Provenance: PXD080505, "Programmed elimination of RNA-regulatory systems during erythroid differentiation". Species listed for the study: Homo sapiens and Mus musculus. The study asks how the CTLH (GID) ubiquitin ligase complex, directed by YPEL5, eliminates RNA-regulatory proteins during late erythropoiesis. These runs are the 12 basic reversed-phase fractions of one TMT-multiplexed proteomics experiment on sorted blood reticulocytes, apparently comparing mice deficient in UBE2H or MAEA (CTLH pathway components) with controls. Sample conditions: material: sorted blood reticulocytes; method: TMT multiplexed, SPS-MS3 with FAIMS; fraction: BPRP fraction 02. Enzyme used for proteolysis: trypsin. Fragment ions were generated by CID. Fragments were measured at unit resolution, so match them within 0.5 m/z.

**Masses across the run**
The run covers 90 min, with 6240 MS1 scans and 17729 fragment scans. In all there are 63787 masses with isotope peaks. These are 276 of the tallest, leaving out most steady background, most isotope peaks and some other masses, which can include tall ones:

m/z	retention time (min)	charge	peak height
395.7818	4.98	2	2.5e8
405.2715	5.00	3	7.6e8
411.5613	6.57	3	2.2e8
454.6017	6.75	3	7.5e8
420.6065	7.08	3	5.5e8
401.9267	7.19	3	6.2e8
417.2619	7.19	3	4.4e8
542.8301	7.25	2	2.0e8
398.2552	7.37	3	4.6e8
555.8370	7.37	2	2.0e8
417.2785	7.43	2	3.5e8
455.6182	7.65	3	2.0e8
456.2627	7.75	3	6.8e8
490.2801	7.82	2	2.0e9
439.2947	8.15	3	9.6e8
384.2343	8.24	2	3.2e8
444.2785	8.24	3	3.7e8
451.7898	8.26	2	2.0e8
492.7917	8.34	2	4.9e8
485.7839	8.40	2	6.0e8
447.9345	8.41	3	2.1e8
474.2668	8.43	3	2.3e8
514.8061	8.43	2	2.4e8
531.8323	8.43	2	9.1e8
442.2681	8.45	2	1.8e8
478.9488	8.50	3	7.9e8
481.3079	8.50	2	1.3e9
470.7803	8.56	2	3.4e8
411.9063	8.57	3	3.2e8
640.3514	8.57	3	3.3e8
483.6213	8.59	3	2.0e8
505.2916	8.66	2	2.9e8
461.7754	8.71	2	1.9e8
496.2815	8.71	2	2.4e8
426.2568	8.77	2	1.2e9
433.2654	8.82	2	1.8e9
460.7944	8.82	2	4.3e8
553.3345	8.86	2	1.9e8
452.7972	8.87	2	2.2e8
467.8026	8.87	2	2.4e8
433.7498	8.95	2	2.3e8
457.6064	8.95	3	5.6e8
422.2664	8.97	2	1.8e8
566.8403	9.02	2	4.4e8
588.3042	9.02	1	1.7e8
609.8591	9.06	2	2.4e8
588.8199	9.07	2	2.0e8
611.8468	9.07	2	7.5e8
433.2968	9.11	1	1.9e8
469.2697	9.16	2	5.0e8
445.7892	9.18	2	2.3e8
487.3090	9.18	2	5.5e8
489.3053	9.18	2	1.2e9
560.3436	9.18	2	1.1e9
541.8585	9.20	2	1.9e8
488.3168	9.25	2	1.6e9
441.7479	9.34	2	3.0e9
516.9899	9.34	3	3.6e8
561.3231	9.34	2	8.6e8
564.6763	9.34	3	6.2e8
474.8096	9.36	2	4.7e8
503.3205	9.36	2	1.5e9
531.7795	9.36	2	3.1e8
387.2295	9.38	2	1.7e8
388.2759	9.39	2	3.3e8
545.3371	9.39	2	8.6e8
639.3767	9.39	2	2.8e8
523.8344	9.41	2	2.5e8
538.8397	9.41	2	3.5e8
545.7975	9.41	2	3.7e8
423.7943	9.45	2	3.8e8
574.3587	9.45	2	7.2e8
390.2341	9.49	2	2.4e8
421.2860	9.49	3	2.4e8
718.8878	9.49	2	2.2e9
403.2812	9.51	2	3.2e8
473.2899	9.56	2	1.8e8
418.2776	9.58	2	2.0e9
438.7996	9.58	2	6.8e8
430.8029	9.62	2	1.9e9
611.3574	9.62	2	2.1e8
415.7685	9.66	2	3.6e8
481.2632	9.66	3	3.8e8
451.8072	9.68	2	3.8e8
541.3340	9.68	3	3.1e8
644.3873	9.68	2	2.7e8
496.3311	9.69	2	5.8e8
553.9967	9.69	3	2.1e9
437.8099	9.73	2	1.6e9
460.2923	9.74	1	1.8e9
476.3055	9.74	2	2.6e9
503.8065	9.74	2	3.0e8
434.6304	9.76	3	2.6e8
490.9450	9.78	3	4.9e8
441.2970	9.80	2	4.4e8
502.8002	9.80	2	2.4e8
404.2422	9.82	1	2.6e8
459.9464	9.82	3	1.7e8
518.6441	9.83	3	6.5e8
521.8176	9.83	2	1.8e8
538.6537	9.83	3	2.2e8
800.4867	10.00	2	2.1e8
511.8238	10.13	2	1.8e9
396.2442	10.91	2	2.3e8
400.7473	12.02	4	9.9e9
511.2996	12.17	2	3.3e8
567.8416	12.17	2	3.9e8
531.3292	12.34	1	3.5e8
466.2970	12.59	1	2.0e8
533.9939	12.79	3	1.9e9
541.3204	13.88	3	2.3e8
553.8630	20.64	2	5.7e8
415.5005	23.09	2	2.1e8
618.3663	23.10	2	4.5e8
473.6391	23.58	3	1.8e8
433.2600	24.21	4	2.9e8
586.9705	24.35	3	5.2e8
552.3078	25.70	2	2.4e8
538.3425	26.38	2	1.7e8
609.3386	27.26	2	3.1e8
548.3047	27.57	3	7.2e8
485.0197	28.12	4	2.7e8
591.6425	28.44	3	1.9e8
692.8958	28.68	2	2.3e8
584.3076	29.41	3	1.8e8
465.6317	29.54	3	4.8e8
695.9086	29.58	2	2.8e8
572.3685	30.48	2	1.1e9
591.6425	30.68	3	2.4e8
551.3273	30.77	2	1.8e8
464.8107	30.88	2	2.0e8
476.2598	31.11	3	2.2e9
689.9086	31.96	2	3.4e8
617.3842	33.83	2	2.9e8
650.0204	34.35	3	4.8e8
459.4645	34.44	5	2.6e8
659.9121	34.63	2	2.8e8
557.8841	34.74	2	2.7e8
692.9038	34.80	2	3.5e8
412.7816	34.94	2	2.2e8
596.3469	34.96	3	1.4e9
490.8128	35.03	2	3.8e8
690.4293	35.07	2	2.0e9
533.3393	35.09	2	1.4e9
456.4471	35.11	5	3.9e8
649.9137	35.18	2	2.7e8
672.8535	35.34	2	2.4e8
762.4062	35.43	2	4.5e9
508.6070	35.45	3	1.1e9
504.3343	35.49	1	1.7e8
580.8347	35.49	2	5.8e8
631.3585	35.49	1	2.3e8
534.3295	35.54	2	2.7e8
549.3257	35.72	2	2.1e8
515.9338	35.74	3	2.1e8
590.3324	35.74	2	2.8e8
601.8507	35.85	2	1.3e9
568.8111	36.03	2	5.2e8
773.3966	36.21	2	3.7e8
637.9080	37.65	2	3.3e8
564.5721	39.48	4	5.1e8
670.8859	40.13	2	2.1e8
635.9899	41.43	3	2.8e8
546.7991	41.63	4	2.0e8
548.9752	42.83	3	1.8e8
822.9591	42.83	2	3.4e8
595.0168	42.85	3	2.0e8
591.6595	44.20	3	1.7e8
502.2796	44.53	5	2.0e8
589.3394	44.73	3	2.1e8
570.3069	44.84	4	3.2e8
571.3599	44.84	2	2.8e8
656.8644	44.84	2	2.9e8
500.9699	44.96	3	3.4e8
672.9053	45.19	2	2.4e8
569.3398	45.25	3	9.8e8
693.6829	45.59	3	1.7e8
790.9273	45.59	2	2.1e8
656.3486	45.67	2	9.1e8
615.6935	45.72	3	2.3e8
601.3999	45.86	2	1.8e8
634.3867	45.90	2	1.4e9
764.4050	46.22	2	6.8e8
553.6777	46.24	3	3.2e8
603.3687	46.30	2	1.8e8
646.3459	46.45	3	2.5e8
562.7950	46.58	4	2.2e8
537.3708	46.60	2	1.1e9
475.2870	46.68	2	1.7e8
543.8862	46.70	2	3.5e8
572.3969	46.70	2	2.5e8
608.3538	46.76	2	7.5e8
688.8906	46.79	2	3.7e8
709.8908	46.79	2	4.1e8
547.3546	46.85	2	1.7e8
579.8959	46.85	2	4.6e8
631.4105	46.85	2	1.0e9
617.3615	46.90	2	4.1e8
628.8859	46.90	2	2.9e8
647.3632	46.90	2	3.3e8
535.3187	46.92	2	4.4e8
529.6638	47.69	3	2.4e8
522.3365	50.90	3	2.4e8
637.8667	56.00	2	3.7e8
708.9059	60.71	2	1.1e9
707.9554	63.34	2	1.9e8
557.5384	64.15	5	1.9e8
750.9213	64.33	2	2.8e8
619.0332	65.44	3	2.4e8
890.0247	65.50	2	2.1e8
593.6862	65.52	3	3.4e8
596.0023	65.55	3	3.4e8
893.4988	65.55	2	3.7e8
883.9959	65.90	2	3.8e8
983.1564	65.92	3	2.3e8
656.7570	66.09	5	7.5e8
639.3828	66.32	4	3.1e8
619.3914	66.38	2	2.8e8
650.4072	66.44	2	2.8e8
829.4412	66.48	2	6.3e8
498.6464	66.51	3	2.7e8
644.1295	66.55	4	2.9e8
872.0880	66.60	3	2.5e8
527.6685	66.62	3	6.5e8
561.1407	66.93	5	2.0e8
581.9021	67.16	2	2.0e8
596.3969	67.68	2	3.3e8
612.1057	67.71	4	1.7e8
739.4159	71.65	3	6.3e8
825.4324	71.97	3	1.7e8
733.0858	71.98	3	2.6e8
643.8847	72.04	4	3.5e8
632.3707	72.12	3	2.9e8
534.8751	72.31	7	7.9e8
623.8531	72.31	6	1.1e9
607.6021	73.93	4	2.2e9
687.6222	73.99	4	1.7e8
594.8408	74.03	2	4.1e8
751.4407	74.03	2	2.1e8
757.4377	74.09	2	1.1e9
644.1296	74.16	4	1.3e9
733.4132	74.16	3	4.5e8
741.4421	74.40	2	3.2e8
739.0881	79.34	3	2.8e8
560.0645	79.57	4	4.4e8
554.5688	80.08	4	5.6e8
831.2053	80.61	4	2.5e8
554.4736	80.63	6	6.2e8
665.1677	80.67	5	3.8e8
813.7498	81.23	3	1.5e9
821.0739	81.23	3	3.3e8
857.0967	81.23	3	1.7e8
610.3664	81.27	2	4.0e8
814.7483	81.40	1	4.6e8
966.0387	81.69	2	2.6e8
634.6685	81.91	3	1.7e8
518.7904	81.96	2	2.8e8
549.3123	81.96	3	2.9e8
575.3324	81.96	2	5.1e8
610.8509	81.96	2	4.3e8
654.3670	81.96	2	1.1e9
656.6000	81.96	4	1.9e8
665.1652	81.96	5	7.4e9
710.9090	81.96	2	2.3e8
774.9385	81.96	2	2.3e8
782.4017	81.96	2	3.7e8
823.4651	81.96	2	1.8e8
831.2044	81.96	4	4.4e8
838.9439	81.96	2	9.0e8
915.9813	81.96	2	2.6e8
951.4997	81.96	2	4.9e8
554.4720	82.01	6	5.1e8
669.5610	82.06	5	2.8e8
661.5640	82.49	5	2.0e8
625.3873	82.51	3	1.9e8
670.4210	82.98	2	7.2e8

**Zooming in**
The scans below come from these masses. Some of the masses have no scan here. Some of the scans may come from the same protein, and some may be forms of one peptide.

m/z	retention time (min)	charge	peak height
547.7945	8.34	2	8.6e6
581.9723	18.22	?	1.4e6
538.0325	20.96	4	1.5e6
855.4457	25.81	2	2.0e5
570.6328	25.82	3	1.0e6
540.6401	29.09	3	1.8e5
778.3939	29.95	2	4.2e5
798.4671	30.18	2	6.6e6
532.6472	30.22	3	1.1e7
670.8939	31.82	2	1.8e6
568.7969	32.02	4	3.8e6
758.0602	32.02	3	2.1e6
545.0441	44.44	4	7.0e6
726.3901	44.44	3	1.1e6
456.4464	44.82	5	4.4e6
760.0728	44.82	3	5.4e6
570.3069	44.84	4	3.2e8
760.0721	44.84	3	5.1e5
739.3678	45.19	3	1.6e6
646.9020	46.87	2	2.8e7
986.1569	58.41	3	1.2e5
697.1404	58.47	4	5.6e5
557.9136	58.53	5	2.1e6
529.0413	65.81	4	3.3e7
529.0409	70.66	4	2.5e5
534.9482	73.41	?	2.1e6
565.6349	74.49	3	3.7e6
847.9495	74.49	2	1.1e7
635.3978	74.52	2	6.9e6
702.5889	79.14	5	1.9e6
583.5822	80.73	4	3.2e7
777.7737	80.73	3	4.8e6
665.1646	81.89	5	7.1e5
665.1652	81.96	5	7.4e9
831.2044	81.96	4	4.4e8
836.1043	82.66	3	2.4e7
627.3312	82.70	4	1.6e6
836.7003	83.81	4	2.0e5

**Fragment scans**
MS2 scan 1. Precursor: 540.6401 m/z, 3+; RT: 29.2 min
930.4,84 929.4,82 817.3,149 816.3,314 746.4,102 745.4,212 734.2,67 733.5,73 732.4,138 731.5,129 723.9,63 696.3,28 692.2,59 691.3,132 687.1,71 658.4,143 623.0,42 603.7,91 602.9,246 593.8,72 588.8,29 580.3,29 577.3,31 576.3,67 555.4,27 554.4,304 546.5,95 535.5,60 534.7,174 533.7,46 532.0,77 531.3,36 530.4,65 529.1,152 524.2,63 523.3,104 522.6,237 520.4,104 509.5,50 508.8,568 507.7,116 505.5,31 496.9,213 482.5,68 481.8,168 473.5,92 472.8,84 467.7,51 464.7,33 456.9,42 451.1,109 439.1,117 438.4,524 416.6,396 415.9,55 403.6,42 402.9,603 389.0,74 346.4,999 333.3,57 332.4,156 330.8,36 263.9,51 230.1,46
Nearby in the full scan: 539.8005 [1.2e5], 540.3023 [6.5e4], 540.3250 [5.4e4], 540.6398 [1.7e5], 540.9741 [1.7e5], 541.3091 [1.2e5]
Labelled peaks: [(346.4, "b4++"), (402.9, "b5++"), (438.4, "b6++"), (416.6, "y4+"), (816.3, "y8+"), (554.4, "b3+"), (602.9, "b9++"), (745.4, "y7+"), (534.7, "precursor-H2O+++"), (481.8, "b7++"), (529.1, "y5+"), (817.3, "y8+ M+1"), (658.4, "y6+"), (691.3, "b4+"), (746.4, "y7+ M+1"), (546.5, "b8++"), (472.8, "b7-H2O++"), (929.4, "y9+"), (692.2, "b4+ M+1"), (533.7, "y10++"), (555.4, "b3+ M+1")]
Ranked matches:
1) [TMT6plex]-QPVHLASELPSGR	0.99

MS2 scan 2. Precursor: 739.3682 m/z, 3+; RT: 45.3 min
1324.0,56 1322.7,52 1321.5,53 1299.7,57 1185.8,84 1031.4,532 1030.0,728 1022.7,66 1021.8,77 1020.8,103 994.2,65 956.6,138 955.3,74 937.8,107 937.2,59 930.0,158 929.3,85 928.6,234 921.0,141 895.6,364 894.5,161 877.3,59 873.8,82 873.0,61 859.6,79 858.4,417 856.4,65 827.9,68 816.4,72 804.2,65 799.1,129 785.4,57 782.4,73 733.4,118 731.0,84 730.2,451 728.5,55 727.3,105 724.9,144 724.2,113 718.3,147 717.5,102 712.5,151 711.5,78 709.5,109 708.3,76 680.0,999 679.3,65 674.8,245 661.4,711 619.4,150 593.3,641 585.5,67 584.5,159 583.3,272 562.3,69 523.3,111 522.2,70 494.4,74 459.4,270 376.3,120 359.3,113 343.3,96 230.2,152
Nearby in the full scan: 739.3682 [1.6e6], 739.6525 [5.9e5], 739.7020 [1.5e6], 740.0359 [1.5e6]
Labelled peaks: [(680.0, "y9++"), (661.4, "b9++"), (593.3, "b8++"), (858.4, "b6+"), (895.6, "y6+"), (928.6, "y14-H2O++"), (619.4, "y4+"), (718.3, "b10++"), (921.0, "b14++"), (376.3, "y1+"), (733.4, "precursor-H2O+++"), (359.3, "y1-NH3+"), (937.8, "y14++"), (343.3, "b1+"), (873.8, "y13++"), (859.6, "b6+ M+1"), (782.4, "y5+"), (816.4, "y12++"), (562.3, "y3+"), (827.9, "b12++"), (856.4, "b13++"), (1321.5, "b9+"), (1322.7, "b9+ M+1")]
Ranked matches:
1) [TMT6plex]-IQNTGDYYDLYGGEK[TMT6plex] and a sodium ion in place of a proton (+21.982 Da), position not fixed by the fragments	0.90

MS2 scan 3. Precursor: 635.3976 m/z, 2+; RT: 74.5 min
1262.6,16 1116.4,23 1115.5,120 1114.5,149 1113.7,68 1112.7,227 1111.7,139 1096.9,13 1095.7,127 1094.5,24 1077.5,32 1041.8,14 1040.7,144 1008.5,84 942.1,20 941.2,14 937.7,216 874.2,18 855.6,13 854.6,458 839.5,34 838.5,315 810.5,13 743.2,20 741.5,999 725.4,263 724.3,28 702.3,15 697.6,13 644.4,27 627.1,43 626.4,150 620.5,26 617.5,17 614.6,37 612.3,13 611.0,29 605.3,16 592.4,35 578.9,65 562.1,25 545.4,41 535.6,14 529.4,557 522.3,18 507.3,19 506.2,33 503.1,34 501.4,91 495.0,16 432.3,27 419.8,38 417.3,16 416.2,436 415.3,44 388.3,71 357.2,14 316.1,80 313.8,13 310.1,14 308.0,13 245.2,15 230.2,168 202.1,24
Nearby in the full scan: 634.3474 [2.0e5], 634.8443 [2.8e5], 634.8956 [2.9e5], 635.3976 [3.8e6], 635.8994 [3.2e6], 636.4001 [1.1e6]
Labelled peaks: [(741.5, "y7+"), (529.4, "b2+"), (854.6, "y8+"), (416.2, "b1+"), (838.5, "b5+"), (725.4, "b4+"), (937.7, "b6+"), (1095.7, "b8+"), (501.4, "a2+"), (1008.5, "b7+"), (388.3, "a1+"), (415.3, "y4-NH3+"), (545.4, "y5+"), (839.5, "b5+ M+1"), (432.3, "y4+"), (644.4, "y6+"), (417.3, "b1+ M+1"), (855.6, "y8+ M+1"), (1096.9, "b8+ M+1")]
Ranked matches:
1) [TMT6plex]-WLPVLVASR	0.99

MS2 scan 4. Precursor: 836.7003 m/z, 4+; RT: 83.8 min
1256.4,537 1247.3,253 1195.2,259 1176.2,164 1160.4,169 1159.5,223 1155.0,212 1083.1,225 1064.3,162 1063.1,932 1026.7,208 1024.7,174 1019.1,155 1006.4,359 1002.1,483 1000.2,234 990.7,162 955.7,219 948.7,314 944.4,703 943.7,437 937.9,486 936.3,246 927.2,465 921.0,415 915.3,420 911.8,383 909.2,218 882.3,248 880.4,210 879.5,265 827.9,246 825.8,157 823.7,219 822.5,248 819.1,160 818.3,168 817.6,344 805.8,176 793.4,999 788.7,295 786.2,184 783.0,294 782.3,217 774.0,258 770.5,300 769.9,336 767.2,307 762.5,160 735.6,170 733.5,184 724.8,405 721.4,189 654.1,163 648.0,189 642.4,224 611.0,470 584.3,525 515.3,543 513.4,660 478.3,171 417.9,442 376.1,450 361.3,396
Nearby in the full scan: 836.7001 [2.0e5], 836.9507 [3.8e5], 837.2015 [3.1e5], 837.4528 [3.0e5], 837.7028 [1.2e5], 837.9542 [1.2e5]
Labelled peaks: [(793.4, "b14++"), (513.4, "y2+"), (515.3, "b3+"), (584.3, "y3+"), (611.0, "b11++ or y9++"), (927.2, "b17++"), (376.1, "y1+"), (417.9, "y5++"), (921.0, "b26+++"), (361.3, "y4++"), (1006.4, "y17++"), (948.7, "y16++"), (770.5, "b6+"), (1195.2, "y21++"), (955.7, "b8+"), (1155.0, "b22++"), (1026.7, "b9+"), (721.4, "y4+"), (1019.1, "b19++")]
Ranked matches:
1) [TMT6plex]-VADALANAAGHLDDLPGALSALSDLHAHK[TMT6plex] and a sodium ion in place of a proton (+21.982 Da), position not fixed by the fragments	0.90

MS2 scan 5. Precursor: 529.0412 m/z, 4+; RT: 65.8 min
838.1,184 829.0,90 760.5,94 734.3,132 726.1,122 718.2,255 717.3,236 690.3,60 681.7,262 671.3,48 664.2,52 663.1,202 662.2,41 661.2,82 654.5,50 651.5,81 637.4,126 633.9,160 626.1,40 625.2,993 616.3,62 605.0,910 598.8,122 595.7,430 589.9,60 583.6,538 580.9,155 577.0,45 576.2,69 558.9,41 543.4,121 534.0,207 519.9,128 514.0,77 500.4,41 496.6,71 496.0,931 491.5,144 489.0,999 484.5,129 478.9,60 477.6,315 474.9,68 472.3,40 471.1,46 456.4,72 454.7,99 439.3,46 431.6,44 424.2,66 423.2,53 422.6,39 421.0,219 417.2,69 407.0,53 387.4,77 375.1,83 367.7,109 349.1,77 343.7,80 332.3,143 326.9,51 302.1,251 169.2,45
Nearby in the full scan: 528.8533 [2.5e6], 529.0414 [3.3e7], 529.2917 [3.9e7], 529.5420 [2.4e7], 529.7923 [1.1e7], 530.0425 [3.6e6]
Labelled peaks: [(605.0, "b14+++"), (583.6, "b8++"), (477.6, "b6++"), (681.7, "b10-H2O++"), (302.1, "y3+"), (534.0, "b7++"), (663.1, "y6+"), (838.1, "b13++"), (633.9, "b9++"), (580.9, "y11++"), (332.3, "y6++"), (734.3, "y7+"), (637.4, "y12++ or b15+++"), (726.1, "b11++"), (543.4, "b3+"), (367.7, "y7++"), (760.5, "b12-H2O++"), (456.4, "b2+"), (576.2, "y5+"), (474.9, "y9++"), (424.2, "y8++"), (664.2, "y6+ M+1")]
Ranked matches:
1) [TMT6plex]-LLSHC[Carbamidomethyl]LLVTLASHHPAD	0.99

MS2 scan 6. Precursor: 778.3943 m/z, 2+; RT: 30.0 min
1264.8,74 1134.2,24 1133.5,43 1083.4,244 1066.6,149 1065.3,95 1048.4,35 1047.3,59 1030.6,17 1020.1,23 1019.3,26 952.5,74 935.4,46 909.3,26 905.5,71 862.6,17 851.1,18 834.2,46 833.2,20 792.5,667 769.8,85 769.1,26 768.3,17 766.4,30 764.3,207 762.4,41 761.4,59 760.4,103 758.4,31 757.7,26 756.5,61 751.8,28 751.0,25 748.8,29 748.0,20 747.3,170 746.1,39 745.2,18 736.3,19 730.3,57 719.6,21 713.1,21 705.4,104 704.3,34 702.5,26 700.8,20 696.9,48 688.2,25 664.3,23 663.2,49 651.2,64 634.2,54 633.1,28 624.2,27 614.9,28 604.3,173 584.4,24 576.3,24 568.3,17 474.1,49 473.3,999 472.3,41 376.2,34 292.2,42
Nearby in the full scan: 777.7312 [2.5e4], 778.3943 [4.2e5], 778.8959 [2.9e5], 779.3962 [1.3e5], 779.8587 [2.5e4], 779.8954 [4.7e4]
Labelled peaks: [(473.3, "y2+"), (792.5, "y5+"), (1083.4, "b9+"), (764.3, "b6+"), (604.3, "y3+"), (747.3, "b6-NH3+"), (705.4, "y4+"), (1065.3, "b9-H2O+"), (952.5, "b8+"), (1264.8, "y9+"), (905.5, "y6+"), (651.2, "b5+"), (634.2, "b5-NH3+"), (696.9, "y10++"), (935.4, "b8-NH3+"), (834.2, "b7-NH3+"), (1133.5, "y8+"), (292.2, "b2+"), (376.2, "y1+")]
Ranked matches:
1) YQMNNISTMPK[TMT6plex]	0.99

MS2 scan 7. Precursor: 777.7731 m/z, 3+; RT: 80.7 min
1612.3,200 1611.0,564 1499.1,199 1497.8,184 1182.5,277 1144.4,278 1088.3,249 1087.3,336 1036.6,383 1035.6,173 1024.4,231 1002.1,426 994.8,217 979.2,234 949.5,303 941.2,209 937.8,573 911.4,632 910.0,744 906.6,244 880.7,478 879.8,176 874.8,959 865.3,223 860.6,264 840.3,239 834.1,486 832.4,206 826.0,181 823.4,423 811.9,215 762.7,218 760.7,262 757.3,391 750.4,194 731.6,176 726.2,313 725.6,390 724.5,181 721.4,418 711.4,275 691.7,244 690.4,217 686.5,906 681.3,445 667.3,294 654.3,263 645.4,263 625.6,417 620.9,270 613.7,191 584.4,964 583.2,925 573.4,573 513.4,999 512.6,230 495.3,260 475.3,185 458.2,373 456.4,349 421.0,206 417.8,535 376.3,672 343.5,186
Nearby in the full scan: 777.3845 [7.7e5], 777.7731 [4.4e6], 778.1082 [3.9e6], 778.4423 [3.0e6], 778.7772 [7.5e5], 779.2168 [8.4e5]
Against scan 4, this peptide measures about 1012.47 Da lighter. Recurring here: scan 4's y1+, y2+, y3+, y4+ and y5++. Shifted by that mass, divided by the ion's charge: scan 4's b17++ to 421.0 (b6++ here).
Labelled peaks: [(513.4, "y2+"), (584.4, "y3+"), (874.8, "b15++"), (686.5, "b4+"), (910.0, "b16++"), (376.3, "y1+"), (911.4, "b7+"), (937.8, "y16++"), (573.4, "b3+"), (1611.0, "b14+"), (417.8, "y5++"), (823.4, "y14++"), (721.4, "y4+"), (625.6, "y16+++"), (1036.6, "y7+"), (458.2, "b2+"), (949.5, "y6+"), (1182.5, "b10+"), (711.4, "y11++"), (645.4, "y10-H2O++"), (654.3, "y10++"), (495.3, "y2-H2O+"), (840.3, "b6+"), (1024.4, "b8+"), (421.0, "b6++"), (475.3, "y6++"), (1497.8, "b13+"), (879.8, "y15++")]
Ranked matches:
1) [TMT6plex]-LDDLPGALSALSDLHAHK[TMT6plex]	0.99

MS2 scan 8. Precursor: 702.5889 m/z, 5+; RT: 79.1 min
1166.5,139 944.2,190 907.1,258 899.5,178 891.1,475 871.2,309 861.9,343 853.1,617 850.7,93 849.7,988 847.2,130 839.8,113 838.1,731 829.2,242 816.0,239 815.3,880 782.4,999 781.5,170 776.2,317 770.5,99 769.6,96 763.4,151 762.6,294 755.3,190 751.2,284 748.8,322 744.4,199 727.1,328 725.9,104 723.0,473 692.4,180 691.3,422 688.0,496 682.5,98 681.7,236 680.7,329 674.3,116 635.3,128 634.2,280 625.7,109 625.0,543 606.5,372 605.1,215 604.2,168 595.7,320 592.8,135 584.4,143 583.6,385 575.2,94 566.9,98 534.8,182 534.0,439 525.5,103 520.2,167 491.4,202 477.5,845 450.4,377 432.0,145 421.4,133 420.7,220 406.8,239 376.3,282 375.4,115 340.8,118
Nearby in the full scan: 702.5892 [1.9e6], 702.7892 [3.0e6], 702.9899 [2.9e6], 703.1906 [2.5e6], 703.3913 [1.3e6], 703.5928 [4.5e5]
Compared with scan 5, the neutral mass is about 1395.77 Da heavier. Recurring here: scan 5's b6++, b7++, b8++, b11++ and b14+++.
Labelled peaks: [(782.4, "y20+++"), (849.7, "y14++"), (815.3, "y21+++"), (477.5, "b6++"), (838.1, "b13++ or b21+++"), (853.1, "y22+++"), (534.0, "b7++"), (691.3, "y4+"), (583.6, "b8++"), (450.4, "y6++"), (748.8, "y19+++"), (871.2, "b22+++"), (762.6, "y5+"), (376.3, "y1+"), (420.7, "b5++"), (605.1, "b14+++"), (491.4, "y2+"), (944.2, "y24+++"), (692.4, "y4+ M+1"), (899.5, "y6+"), (763.4, "y5+ M+1"), (340.8, "b4++"), (725.9, "b11++"), (525.5, "b3-H2O+"), (566.9, "y14+++"), (769.6, "b12++")]
Ranked matches:
1) [TMT6plex]-LLSHC[Carbamidomethyl]LLVTLASHHPADFTPAVHASLDK[TMT6plex]	0.99

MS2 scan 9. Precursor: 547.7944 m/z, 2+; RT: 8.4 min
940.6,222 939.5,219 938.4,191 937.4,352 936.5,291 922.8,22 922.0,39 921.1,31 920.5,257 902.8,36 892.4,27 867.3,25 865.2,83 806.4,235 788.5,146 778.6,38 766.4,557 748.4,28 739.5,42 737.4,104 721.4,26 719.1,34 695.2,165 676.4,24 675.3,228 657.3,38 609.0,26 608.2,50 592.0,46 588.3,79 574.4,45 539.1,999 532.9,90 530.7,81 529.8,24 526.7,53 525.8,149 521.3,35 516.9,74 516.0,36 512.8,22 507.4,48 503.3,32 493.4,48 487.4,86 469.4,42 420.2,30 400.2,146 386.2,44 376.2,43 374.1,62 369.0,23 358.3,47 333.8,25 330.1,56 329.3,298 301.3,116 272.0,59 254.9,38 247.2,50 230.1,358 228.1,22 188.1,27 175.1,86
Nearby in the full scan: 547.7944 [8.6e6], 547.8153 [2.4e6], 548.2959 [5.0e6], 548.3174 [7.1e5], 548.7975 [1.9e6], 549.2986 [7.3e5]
Labelled peaks: [(539.1, "precursor-H2O++"), (766.4, "y7+"), (329.3, "b1+"), (920.5, "b7+"), (806.4, "b6+"), (675.3, "b5+"), (695.2, "y6+"), (400.2, "b2+"), (788.5, "b6-H2O+"), (301.3, "a1+"), (487.4, "b3+"), (175.1, "y1+"), (588.3, "b4+"), (272.0, "y2-NH3+"), (608.2, "y5+"), (469.4, "b3-H2O+"), (657.3, "b5-H2O+"), (420.2, "y3+"), (748.4, "y7-H2O+"), (676.4, "b5+ M+1")]
Ranked matches:
1) [TMT6plex]-VASTSMNR	0.99

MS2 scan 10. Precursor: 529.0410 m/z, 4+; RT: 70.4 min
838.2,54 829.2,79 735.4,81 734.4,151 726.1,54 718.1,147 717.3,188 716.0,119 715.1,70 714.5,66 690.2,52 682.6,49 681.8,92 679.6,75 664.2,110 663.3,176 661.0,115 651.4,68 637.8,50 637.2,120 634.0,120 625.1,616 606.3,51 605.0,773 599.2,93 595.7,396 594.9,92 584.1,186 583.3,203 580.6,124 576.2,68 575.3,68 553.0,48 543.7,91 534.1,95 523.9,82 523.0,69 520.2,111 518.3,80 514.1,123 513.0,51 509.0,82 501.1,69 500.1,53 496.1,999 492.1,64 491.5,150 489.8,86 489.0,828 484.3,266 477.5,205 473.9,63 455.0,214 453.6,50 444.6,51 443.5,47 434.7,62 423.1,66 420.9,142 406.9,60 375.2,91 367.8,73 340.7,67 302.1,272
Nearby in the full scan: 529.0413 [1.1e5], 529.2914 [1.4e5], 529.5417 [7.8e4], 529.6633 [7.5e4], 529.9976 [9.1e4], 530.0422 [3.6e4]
The same precursor as scan 5, but 5 min later. Recurring here: that scan's b8++, b9++, b11++, b13++, b14+++, y3+, y6+ and y7+.
Labelled peaks: [(605.0, "b14+++"), (625.1, "b9-H2O++"), (302.1, "y3+"), (477.5, "b6++"), (583.3, "b8++"), (663.3, "y6+"), (734.4, "y7+"), (420.9, "b5++"), (634.0, "b9++"), (534.1, "b7++"), (735.4, "y7+ M+1"), (726.1, "b11++"), (838.2, "b13++")]
Ranked matches:
1) [TMT6plex]-LLSHC[Carbamidomethyl]LLVTLASHHPAD	0.99

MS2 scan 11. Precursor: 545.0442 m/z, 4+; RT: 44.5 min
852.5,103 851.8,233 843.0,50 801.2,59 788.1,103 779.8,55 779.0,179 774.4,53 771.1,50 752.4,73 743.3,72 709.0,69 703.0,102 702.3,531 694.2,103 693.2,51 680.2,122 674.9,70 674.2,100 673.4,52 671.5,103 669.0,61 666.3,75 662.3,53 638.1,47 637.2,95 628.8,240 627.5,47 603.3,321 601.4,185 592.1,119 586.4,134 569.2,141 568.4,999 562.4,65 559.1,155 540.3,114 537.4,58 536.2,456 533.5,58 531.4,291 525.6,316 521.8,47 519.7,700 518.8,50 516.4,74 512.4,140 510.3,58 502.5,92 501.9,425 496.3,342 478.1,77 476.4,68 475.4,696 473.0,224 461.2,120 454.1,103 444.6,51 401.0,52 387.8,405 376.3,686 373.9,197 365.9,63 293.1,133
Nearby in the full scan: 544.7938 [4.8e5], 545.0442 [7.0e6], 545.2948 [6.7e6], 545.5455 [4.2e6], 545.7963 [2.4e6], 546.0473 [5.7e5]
Labelled peaks: [(568.4, "b7++"), (475.4, "y2+"), (376.3, "y1+"), (702.3, "y11++"), (387.8, "b4++"), (603.3, "y3+"), (628.8, "y10++"), (779.0, "b12-H2O++"), (512.4, "a2+"), (586.4, "y3-NH3+"), (461.2, "b5++"), (540.3, "b2+"), (454.1, "b9+++"), (671.5, "b9-H2O++"), (788.1, "b12++"), (637.2, "b3+"), (752.4, "b11++"), (709.0, "b10++"), (476.4, "y2+ M+1"), (774.4, "b4+"), (771.1, "y12++"), (638.1, "b3+ M+1")]
Ranked matches:
1) [TMT6plex]-YFPHFDVSHGSAQVK[TMT6plex]	0.99

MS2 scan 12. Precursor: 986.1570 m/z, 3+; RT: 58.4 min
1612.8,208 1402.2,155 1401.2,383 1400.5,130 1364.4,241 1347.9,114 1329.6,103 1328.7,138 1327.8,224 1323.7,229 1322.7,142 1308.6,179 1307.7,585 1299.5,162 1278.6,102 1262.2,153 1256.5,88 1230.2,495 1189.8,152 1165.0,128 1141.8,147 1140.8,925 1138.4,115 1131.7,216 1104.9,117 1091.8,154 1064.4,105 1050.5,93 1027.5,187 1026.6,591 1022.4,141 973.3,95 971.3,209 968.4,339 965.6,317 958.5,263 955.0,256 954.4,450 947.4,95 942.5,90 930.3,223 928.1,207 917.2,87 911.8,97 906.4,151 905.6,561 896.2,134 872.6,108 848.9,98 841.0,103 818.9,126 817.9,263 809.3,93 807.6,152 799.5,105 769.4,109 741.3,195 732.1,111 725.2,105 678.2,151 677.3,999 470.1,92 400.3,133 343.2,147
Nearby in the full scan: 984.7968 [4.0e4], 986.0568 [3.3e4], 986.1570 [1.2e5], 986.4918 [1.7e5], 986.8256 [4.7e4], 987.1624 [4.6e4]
Labelled peaks: [(677.3, "y6+"), (1140.8, "b22++"), (1026.6, "b20++"), (1307.7, "y27++"), (905.6, "y8+ or b18-H2O++"), (968.4, "b10-H2O+"), (958.5, "a10+ or b19++"), (1327.8, "b26++"), (1131.7, "b22-H2O++"), (1612.8, "b16+"), (741.3, "b7+"), (678.2, "y6+ M+1"), (343.2, "b1+"), (400.3, "b2+"), (872.6, "y16++")]
Ranked matches:
1) [TMT6plex]-IGVGGGAASSVQVQGDNTSDLDFGAVQR with a sodium ion in place of a proton (+21.982 Da) (unlocalised)	0.40
2) anything else	0.60

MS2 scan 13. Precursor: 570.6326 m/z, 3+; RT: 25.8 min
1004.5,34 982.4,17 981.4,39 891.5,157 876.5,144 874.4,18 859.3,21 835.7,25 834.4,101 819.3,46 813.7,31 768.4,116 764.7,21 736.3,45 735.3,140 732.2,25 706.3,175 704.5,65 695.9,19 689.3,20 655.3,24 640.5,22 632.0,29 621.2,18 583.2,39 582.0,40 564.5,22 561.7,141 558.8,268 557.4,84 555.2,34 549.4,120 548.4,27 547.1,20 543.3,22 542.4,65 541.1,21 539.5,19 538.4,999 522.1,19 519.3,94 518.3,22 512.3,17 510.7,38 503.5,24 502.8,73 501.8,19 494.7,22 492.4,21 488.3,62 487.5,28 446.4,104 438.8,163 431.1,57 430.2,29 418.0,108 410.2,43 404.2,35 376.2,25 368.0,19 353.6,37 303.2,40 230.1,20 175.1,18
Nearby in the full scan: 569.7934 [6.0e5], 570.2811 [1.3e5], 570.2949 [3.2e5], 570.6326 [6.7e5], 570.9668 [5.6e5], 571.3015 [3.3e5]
Labelled peaks: [(706.3, "y5+"), (438.8, "y7++"), (891.5, "b6+"), (876.5, "y7+"), (735.3, "b4+"), (768.4, "b11++"), (418.0, "b5++"), (446.4, "b6++"), (834.4, "b5+"), (502.8, "b7++"), (704.5, "b10++"), (488.3, "y8++"), (431.1, "y3+"), (819.3, "y6+"), (736.3, "b4+ M+1"), (410.2, "y6++"), (303.2, "y2+"), (353.6, "y5++"), (1004.5, "b7+"), (640.5, "b9++"), (492.4, "b2+")]
Ranked matches:
1) [TMT6plex]-VYENVGLM[Oxidation]QQQR	0.99

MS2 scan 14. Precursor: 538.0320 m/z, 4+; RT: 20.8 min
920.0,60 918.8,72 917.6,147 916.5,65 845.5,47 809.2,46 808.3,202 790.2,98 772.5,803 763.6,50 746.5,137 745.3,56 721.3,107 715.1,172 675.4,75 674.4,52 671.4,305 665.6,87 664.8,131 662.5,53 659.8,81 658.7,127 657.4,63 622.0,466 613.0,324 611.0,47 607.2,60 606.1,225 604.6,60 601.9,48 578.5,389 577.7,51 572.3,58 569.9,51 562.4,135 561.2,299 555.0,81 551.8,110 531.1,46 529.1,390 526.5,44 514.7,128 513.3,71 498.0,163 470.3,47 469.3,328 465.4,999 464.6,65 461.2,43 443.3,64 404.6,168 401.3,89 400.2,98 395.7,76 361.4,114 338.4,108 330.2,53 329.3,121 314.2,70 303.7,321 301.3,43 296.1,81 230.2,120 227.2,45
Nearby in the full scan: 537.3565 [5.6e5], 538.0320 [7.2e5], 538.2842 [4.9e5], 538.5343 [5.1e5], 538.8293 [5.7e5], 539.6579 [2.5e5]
Labelled peaks: [(465.4, "b4++"), (772.5, "b10++"), (622.0, "b7++"), (578.5, "b6++"), (469.3, "y3+"), (613.0, "b7-H2O++"), (671.4, "b8++"), (561.2, "b11+++"), (606.1, "y4+"), (808.3, "y6+"), (715.1, "b9++"), (404.6, "y6++"), (498.0, "y8++"), (361.4, "y5++"), (338.4, "y2+"), (721.3, "y5+"), (443.3, "b2+"), (607.2, "y4+ M+1"), (572.3, "b3+"), (470.3, "y3+ M+1"), (611.0, "y10++"), (809.2, "y6+ M+1")]
Ranked matches:
1) [TMT6plex]-NVEK[TMT6plex]PESVSDHMYR	0.99

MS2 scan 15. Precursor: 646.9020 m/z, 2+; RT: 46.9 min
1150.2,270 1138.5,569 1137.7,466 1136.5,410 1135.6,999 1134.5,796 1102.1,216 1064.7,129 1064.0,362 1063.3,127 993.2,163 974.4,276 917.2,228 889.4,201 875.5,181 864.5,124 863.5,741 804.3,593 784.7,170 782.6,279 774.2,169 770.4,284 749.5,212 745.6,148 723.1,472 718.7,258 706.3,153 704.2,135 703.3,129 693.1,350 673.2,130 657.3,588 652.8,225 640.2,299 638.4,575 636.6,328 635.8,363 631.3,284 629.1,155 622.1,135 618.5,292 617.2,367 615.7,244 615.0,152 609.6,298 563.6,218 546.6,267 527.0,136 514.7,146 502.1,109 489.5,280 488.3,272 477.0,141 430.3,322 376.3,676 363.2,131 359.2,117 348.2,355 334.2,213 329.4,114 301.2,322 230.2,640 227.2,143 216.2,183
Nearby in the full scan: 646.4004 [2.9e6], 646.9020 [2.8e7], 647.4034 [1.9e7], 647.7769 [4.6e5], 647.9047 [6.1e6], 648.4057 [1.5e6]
Labelled peaks: [(863.5, "y5+"), (376.3, "y1+"), (804.3, "b5+"), (657.3, "b4+"), (301.2, "b1+"), (430.3, "b2+"), (489.5, "y2+"), (749.5, "y4+"), (864.5, "y5+ M+1"), (359.2, "y1-NH3+")]
Ranked matches:
1) [TMT6plex]-AENLFLK[TMT6plex]	0.99

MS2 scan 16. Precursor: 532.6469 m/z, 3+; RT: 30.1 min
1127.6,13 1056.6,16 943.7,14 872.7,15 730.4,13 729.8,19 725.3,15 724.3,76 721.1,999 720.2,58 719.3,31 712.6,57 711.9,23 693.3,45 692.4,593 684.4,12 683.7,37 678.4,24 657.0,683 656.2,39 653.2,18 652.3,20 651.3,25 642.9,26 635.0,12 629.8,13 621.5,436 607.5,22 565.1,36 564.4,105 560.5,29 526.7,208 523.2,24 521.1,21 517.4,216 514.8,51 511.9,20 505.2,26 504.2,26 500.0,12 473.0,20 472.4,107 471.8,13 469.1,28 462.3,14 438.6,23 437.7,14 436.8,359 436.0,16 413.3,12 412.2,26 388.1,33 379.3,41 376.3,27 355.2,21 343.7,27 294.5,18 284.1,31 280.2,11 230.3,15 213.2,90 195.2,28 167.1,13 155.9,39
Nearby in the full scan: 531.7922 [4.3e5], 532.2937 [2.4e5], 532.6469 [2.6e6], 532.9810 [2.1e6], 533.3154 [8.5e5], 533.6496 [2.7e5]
Labelled peaks: [(721.1, "b11++"), (657.0, "b9++"), (692.4, "b10++"), (621.5, "b8++"), (436.8, "b4++"), (526.7, "precursor-H2O+++"), (472.4, "b5++"), (564.4, "b7++"), (213.2, "y2+"), (724.3, "y8+"), (379.3, "b3++"), (155.9, "y1+"), (284.1, "y3+"), (469.1, "y5+"), (343.7, "b2++"), (523.2, "y6-NH3+"), (711.9, "b11-H2O++"), (355.2, "y4+"), (725.3, "y8+ M+1")]
Ranked matches:
1) [TMT6plex]-K[TMT6plex]VADALANAAGH	0.99

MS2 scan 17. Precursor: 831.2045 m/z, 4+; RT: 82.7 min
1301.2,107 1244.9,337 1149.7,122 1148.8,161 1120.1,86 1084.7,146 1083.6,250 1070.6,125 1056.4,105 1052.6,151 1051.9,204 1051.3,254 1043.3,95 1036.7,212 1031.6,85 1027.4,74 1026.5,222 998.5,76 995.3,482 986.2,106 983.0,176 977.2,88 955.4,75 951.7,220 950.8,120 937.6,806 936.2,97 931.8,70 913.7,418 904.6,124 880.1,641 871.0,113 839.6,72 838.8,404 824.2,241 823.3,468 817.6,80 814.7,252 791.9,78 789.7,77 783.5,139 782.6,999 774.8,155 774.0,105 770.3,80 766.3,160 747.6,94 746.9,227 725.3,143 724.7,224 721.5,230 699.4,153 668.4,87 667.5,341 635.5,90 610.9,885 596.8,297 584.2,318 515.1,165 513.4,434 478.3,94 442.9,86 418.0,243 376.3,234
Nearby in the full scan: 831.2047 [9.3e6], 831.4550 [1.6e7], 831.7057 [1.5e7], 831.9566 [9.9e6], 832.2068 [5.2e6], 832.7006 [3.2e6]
Relative to scan 4, this peptide measures about 21.98 Da lighter. The peaks in common include that scan's b6+, b8+, b9+, y1+, y2+, y3+, y4+ and y5++. Shifted by that mass, divided by the ion's charge: scan 4's b14++ to 782.6, b26+++ to 913.7, y17++ to 995.3.
Labelled peaks: [(782.6, "b14++"), (610.9, "b11++ or y9++"), (880.1, "y15++"), (995.3, "y17++"), (823.3, "y14++"), (513.4, "y2+"), (913.7, "b26+++"), (838.8, "b15++"), (667.5, "b12++"), (1244.9, "b24++"), (584.2, "y3+"), (1083.6, "b10+"), (418.0, "y5++"), (376.3, "y1+"), (721.5, "y4+"), (1026.5, "b9+"), (951.7, "b18++"), (1036.7, "y7+"), (1051.9, "y18++ or b20++"), (983.0, "b28+++"), (515.1, "b3+"), (1148.8, "y20++"), (699.4, "b5+"), (1084.7, "b10+ M+1"), (1301.2, "b25++"), (1120.1, "y19++"), (770.3, "b6+"), (817.6, "y5-NH3+"), (955.4, "b8+"), (1027.4, "b9+ M+1")]
Ranked matches:
1) [TMT6plex]-VADALANAAGHLDDLPGALSALSDLHAHK[TMT6plex]	0.99

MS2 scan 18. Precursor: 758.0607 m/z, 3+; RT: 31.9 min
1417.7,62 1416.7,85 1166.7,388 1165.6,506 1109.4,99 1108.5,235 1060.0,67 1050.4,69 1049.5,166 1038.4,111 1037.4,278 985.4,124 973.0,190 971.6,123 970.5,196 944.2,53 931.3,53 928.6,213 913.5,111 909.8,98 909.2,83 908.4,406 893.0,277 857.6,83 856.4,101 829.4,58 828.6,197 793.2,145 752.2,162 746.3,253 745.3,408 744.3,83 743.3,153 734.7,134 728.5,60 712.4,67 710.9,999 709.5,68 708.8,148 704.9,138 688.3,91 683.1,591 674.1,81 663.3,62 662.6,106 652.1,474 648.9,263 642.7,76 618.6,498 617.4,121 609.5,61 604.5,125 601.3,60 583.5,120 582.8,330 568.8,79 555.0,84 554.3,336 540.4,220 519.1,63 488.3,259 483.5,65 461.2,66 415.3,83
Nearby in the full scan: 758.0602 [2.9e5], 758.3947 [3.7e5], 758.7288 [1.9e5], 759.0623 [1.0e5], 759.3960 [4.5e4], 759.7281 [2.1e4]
Labelled peaks: [(710.9, "y18+++"), (683.1, "b12++"), (1165.6, "y11+"), (618.6, "b11++"), (652.1, "y12++"), (745.3, "y7+"), (908.4, "y8+"), (1166.7, "y11+ M+1"), (554.3, "b9++"), (582.8, "b10++"), (1037.4, "y9+"), (893.0, "b16++"), (648.9, "y17+++"), (488.3, "y4+"), (746.3, "y7+ M+1"), (1108.5, "y10+"), (928.6, "b17++"), (828.6, "b15++"), (970.5, "b8+"), (973.0, "y17++"), (1049.5, "b19++"), (752.2, "precursor-H2O+++"), (743.3, "b5+"), (708.8, "y14++"), (793.2, "b14++"), (734.7, "y19+++"), (985.4, "b18++"), (971.6, "b8+ M+1"), (617.4, "y5+"), (583.5, "y11++"), (913.5, "b7+"), (1038.4, "y9+ M+1"), (856.4, "b6+"), (1109.4, "y10+ M+1"), (688.3, "y6+"), (1416.7, "y14+"), (555.0, "y10++"), (744.3, "b5+ M+1"), (519.1, "y9++"), (1417.7, "y14+ M+1"), (609.5, "b11-H2O++"), (944.2, "y16++")]
Ranked matches:
1) AAWGK[TMT6plex]IGGHGAEYGAEALER	0.99

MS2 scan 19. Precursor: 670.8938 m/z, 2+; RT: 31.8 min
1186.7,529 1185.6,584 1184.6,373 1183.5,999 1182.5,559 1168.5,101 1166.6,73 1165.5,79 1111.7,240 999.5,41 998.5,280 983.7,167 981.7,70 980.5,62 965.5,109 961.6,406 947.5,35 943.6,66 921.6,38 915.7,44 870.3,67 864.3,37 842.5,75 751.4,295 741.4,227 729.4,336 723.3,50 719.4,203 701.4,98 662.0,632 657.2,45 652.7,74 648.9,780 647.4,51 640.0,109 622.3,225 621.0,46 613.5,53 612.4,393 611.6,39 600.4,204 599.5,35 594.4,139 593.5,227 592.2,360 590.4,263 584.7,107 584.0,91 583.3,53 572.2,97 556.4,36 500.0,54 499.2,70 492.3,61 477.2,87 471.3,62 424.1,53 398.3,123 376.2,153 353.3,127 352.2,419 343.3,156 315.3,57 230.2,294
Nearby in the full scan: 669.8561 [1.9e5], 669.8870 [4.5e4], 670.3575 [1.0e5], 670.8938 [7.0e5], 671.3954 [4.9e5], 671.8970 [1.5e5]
Labelled peaks: [(662.0, "precursor-H2O++"), (751.4, "b4+"), (998.5, "y6+"), (590.4, "y3+"), (622.3, "b3+"), (719.4, "y4+"), (343.3, "b1+"), (376.2, "y1+"), (965.5, "b6+"), (701.4, "y4-H2O+"), (477.2, "y2+"), (471.3, "b2+"), (980.5, "y6-H2O+"), (315.3, "a1+"), (723.3, "a4+"), (999.5, "y6+ M+1"), (864.3, "b5+"), (947.5, "b6-H2O+")]
Ranked matches:
1) [TMT6plex]-LQEEITK[TMT6plex], carrying a sodium ion in place of a proton (+21.982 Da) at an undetermined site	0.90

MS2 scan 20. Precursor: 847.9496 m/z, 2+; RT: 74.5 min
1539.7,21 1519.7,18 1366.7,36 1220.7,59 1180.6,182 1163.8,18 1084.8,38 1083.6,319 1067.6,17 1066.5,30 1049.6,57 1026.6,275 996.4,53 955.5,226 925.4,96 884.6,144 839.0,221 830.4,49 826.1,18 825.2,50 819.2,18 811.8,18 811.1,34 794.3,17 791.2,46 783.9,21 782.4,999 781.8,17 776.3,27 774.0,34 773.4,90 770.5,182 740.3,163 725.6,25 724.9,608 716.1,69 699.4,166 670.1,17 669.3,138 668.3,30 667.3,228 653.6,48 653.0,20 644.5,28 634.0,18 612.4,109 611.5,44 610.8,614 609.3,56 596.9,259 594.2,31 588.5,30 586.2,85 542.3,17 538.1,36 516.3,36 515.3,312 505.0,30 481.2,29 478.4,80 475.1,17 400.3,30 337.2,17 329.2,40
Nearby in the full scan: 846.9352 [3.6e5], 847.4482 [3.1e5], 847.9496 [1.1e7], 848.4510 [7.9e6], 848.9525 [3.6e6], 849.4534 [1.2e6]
Relative to scan 17, this peptide measures about 1626.90 Da lighter. Shared peaks include that scan's b3+, b5+, b6+, b8+, b9+, b10+, b12++ and b14++.
Labelled peaks: [(782.4, "b14++"), (610.8, "b11++"), (724.9, "b13++"), (1083.6, "b10+"), (515.3, "b3+"), (1026.6, "b9+"), (667.3, "b12++"), (955.5, "b8+"), (839.0, "precursor-H2O++"), (1180.6, "y12+"), (770.5, "b6+"), (699.4, "b5+"), (740.3, "y7+"), (884.6, "b7+"), (669.3, "y6+"), (612.4, "y5+"), (925.4, "y9+"), (773.4, "b14-H2O++"), (586.2, "b4+"), (1220.7, "b11+"), (996.4, "y10+"), (329.2, "b1+"), (1366.7, "y14+"), (516.3, "b3+ M+1"), (594.2, "y5-H2O+"), (1066.5, "b10-NH3+"), (400.3, "b2+"), (670.1, "y6+ M+1"), (1067.6, "b10-NH3+ M+1")]
Ranked matches:
1) [TMT6plex]-VADALANAAGHLDDL	0.99

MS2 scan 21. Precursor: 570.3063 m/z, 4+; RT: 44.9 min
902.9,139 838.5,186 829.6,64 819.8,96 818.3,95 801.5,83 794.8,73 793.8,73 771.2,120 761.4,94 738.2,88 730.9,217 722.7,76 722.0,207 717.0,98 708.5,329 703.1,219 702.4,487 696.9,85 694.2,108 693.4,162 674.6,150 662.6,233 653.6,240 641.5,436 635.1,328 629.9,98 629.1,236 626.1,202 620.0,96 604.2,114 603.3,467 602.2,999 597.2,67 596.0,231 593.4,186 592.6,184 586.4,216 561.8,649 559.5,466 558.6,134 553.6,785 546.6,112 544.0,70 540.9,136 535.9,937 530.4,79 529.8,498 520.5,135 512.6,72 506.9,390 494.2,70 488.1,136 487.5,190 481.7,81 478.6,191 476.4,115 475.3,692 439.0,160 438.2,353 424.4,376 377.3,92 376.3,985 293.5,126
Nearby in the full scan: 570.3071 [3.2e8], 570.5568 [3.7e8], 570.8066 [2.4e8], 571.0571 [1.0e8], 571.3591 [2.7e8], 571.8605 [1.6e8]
Compared with scan 11, this peptide measures about 101.05 Da heavier. Shared peaks include scan 11's y1+, y2+, y10++, y11++ and y12++. Moved by the same mass, divided by the ion's charge: scan 11's b2+ to 641.5 (b3+ here), b3+ to 738.2 (b4+ here), b4++ to 438.2 (b5++ here), b12++ to 838.5 (b13++ here).
Labelled peaks: [(602.2, "b14+++"), (376.3, "y1+"), (535.9, "b12+++"), (475.3, "y2+"), (702.4, "y11++"), (559.5, "b13+++"), (641.5, "b3+"), (506.9, "b11+++"), (438.2, "b5++"), (635.1, "b15+++"), (629.1, "y10++"), (662.6, "b9++"), (730.9, "b10++"), (586.4, "y3-NH3+"), (838.5, "b13++"), (674.6, "y4+"), (771.2, "y12++"), (476.4, "y2+ M+1"), (819.8, "y13++"), (818.3, "y6+"), (761.4, "y5+"), (377.3, "y1+ M+1"), (738.2, "b4+"), (494.2, "b2+"), (829.6, "b13-H2O++")]
Ranked matches:
1) [TMT6plex]-TYFPHFDVSHGSAQVK[TMT6plex]	0.99

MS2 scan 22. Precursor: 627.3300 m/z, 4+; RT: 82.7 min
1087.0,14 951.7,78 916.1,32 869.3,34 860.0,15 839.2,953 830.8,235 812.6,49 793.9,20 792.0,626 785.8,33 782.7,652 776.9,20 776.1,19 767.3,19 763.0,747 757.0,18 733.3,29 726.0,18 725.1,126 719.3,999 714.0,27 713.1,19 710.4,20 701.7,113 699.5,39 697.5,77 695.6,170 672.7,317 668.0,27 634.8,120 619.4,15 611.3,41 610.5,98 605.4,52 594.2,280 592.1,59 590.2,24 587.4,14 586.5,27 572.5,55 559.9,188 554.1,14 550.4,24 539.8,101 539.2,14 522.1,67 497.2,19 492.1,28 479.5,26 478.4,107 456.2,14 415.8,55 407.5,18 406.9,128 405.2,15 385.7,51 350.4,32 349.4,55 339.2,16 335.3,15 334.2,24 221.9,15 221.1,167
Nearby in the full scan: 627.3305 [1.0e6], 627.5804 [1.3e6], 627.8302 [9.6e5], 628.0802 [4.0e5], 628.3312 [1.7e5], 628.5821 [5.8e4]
Against scan 20, the neutral mass is about 811.41 Da heavier. The peaks in common include scan 20's b4+, b5+, b13++ and b14++.
Labelled peaks: [(839.2, "b15++"), (782.7, "b14++"), (830.8, "b15-NH3++ or y9+"), (221.1, "y2+"), (725.1, "b13++"), (478.4, "b8++"), (951.7, "b18++"), (605.4, "y6+"), (699.5, "b5+"), (869.3, "y18++"), (916.1, "b17++"), (733.3, "y8+"), (492.1, "y5+"), (586.5, "b4+"), (334.2, "y3+"), (587.4, "b4+ M+1")]
Ranked matches:
1) [TMT6plex]-VADALANAAGHLDDLPGALSALSD	0.99

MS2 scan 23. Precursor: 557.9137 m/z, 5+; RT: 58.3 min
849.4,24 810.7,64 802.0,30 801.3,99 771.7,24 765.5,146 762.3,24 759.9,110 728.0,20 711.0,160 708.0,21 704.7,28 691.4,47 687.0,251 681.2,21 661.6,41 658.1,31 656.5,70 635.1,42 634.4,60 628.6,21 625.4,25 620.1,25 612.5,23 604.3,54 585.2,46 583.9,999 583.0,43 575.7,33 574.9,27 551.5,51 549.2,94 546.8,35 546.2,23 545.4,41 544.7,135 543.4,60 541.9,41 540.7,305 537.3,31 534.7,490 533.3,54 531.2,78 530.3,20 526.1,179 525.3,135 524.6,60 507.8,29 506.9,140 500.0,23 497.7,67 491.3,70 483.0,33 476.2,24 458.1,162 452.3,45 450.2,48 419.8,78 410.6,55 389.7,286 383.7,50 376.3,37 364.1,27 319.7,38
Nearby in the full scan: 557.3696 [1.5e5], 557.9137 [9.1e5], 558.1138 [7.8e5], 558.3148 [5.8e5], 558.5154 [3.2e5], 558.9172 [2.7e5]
Relative to scan 8, the neutral mass is about 723.38 Da lighter. The peaks in common include that scan's y1+, y2+ and y4+.
Labelled peaks: [(583.9, "y9++"), (534.7, "y13+++"), (540.7, "b13+++"), (458.1, "b11+++"), (711.0, "y18+++"), (765.5, "y12++"), (525.3, "b3-H2O+"), (544.7, "b8++"), (759.9, "b12++"), (801.3, "y13++"), (491.3, "y2+"), (656.5, "b4+"), (543.4, "b3+"), (691.4, "y4+"), (376.3, "y1+")]
Ranked matches:
1) [TMT6plex]-LVTLASHHPADFTPAVHASLDK[TMT6plex]	0.99

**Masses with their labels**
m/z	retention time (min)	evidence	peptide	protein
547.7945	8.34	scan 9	[TMT6plex]-VASTSMNR	Kif15
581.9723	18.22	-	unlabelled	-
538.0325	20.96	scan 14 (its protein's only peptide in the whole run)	[TMT6plex]-NVEK[TMT6plex]PESVSDHMYR	Hddc2 (rests on one peptide)
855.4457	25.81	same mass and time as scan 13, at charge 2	[TMT6plex]-VYENVGLM[Oxidation]QQQR	Ptpn11
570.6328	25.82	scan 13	[TMT6plex]-VYENVGLM[Oxidation]QQQR	Ptpn11
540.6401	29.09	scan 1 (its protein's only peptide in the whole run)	[TMT6plex]-QPVHLASELPSGR	Lztr1 (rests on one peptide)
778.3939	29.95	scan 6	YQMNNISTMPK[TMT6plex]	Tjp1
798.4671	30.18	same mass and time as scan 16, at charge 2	[TMT6plex]-K[TMT6plex]VADALANAAGH	a variant or close relative of Hba
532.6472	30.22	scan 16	[TMT6plex]-K[TMT6plex]VADALANAAGH	a variant or close relative of Hba
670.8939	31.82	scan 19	[TMT6plex]-LQEEITK[TMT6plex], carrying a sodium ion in place of a proton (+21.982 Da) at an undetermined site	Usp14 (or a close relative)
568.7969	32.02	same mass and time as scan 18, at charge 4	AAWGK[TMT6plex]IGGHGAEYGAEALER	Hba (or a close relative)
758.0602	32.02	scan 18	AAWGK[TMT6plex]IGGHGAEYGAEALER	Hba (or a close relative)
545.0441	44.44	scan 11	[TMT6plex]-YFPHFDVSHGSAQVK[TMT6plex]	Hba (or a close relative)
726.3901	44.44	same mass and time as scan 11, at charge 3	[TMT6plex]-YFPHFDVSHGSAQVK[TMT6plex]	Hba (or a close relative)
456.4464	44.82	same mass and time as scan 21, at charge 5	[TMT6plex]-TYFPHFDVSHGSAQVK[TMT6plex]	Hba (or a close relative)
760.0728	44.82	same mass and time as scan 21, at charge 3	[TMT6plex]-TYFPHFDVSHGSAQVK[TMT6plex]	Hba (or a close relative)
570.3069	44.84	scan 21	[TMT6plex]-TYFPHFDVSHGSAQVK[TMT6plex]	Hba (or a close relative)
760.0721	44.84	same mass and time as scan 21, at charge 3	[TMT6plex]-TYFPHFDVSHGSAQVK[TMT6plex]	Hba (or a close relative)
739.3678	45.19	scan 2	[TMT6plex]-IQNTGDYYDLYGGEK[TMT6plex] and a sodium ion in place of a proton (+21.982 Da), position not fixed by the fragments	Ptpn11
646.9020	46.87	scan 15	[TMT6plex]-AENLFLK[TMT6plex]	Kif15
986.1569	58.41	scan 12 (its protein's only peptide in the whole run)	[TMT6plex]-IGVGGGAASSVQVQGDNTSDLDFGAVQR with a sodium ion in place of a proton (+21.982 Da) (unlocalised) (only a guess)	Pfas, if the peptide is right (rests on one peptide)
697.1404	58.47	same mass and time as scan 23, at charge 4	[TMT6plex]-LVTLASHHPADFTPAVHASLDK[TMT6plex]	Hba (or a close relative)
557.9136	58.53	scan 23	[TMT6plex]-LVTLASHHPADFTPAVHASLDK[TMT6plex]	Hba (or a close relative)
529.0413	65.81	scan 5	[TMT6plex]-LLSHC[Carbamidomethyl]LLVTLASHHPAD	Hba (or a close relative)
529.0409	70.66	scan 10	[TMT6plex]-LLSHC[Carbamidomethyl]LLVTLASHHPAD	Hba (or a close relative)
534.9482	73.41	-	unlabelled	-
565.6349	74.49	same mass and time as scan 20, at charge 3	[TMT6plex]-VADALANAAGHLDDL	a variant or close relative of Hba
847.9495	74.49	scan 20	[TMT6plex]-VADALANAAGHLDDL	a variant or close relative of Hba
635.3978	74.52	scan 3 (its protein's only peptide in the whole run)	[TMT6plex]-WLPVLVASR	Slc29a1 (rests on one peptide)
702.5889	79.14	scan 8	[TMT6plex]-LLSHC[Carbamidomethyl]LLVTLASHHPADFTPAVHASLDK[TMT6plex]	Hba (or a close relative)
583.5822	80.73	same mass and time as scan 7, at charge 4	[TMT6plex]-LDDLPGALSALSDLHAHK[TMT6plex]	Hba (or a close relative)
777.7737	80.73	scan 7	[TMT6plex]-LDDLPGALSALSDLHAHK[TMT6plex]	Hba (or a close relative)
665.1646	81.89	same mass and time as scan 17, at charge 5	[TMT6plex]-VADALANAAGHLDDLPGALSALSDLHAHK[TMT6plex]	a variant or close relative of Hba
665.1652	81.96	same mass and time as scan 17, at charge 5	[TMT6plex]-VADALANAAGHLDDLPGALSALSDLHAHK[TMT6plex]	a variant or close relative of Hba
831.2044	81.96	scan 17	[TMT6plex]-VADALANAAGHLDDLPGALSALSDLHAHK[TMT6plex]	a variant or close relative of Hba
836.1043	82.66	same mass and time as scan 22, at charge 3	[TMT6plex]-VADALANAAGHLDDLPGALSALSD	a variant or close relative of Hba
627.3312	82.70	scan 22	[TMT6plex]-VADALANAAGHLDDLPGALSALSD	a variant or close relative of Hba
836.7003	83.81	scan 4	[TMT6plex]-VADALANAAGHLDDLPGALSALSDLHAHK[TMT6plex] with a sodium ion in place of a proton (+21.982 Da) (unlocalised)	a variant or close relative of Hba

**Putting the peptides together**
- Scans 2 and 13: 2 peptides of Tyrosine-protein phosphatase non-receptor type 11 (Ptpn11, P35235). These scans cover residues 56-70 and 579-590 of its 593 residues.
- Scans 4, 5, 7, 8, 10, 11, 16, 17, 18, 20, 21, 22 and 23: 11 peptides of Hemoglobin subunit alpha (Hba, P01942) or of its close relatives.
- Scans 9 and 15: 2 peptides of Kinesin-like protein KIF15 (Kif15, Q6P9L6). These scans cover residues 224-231 and 1375-1381 of its 1387 residues.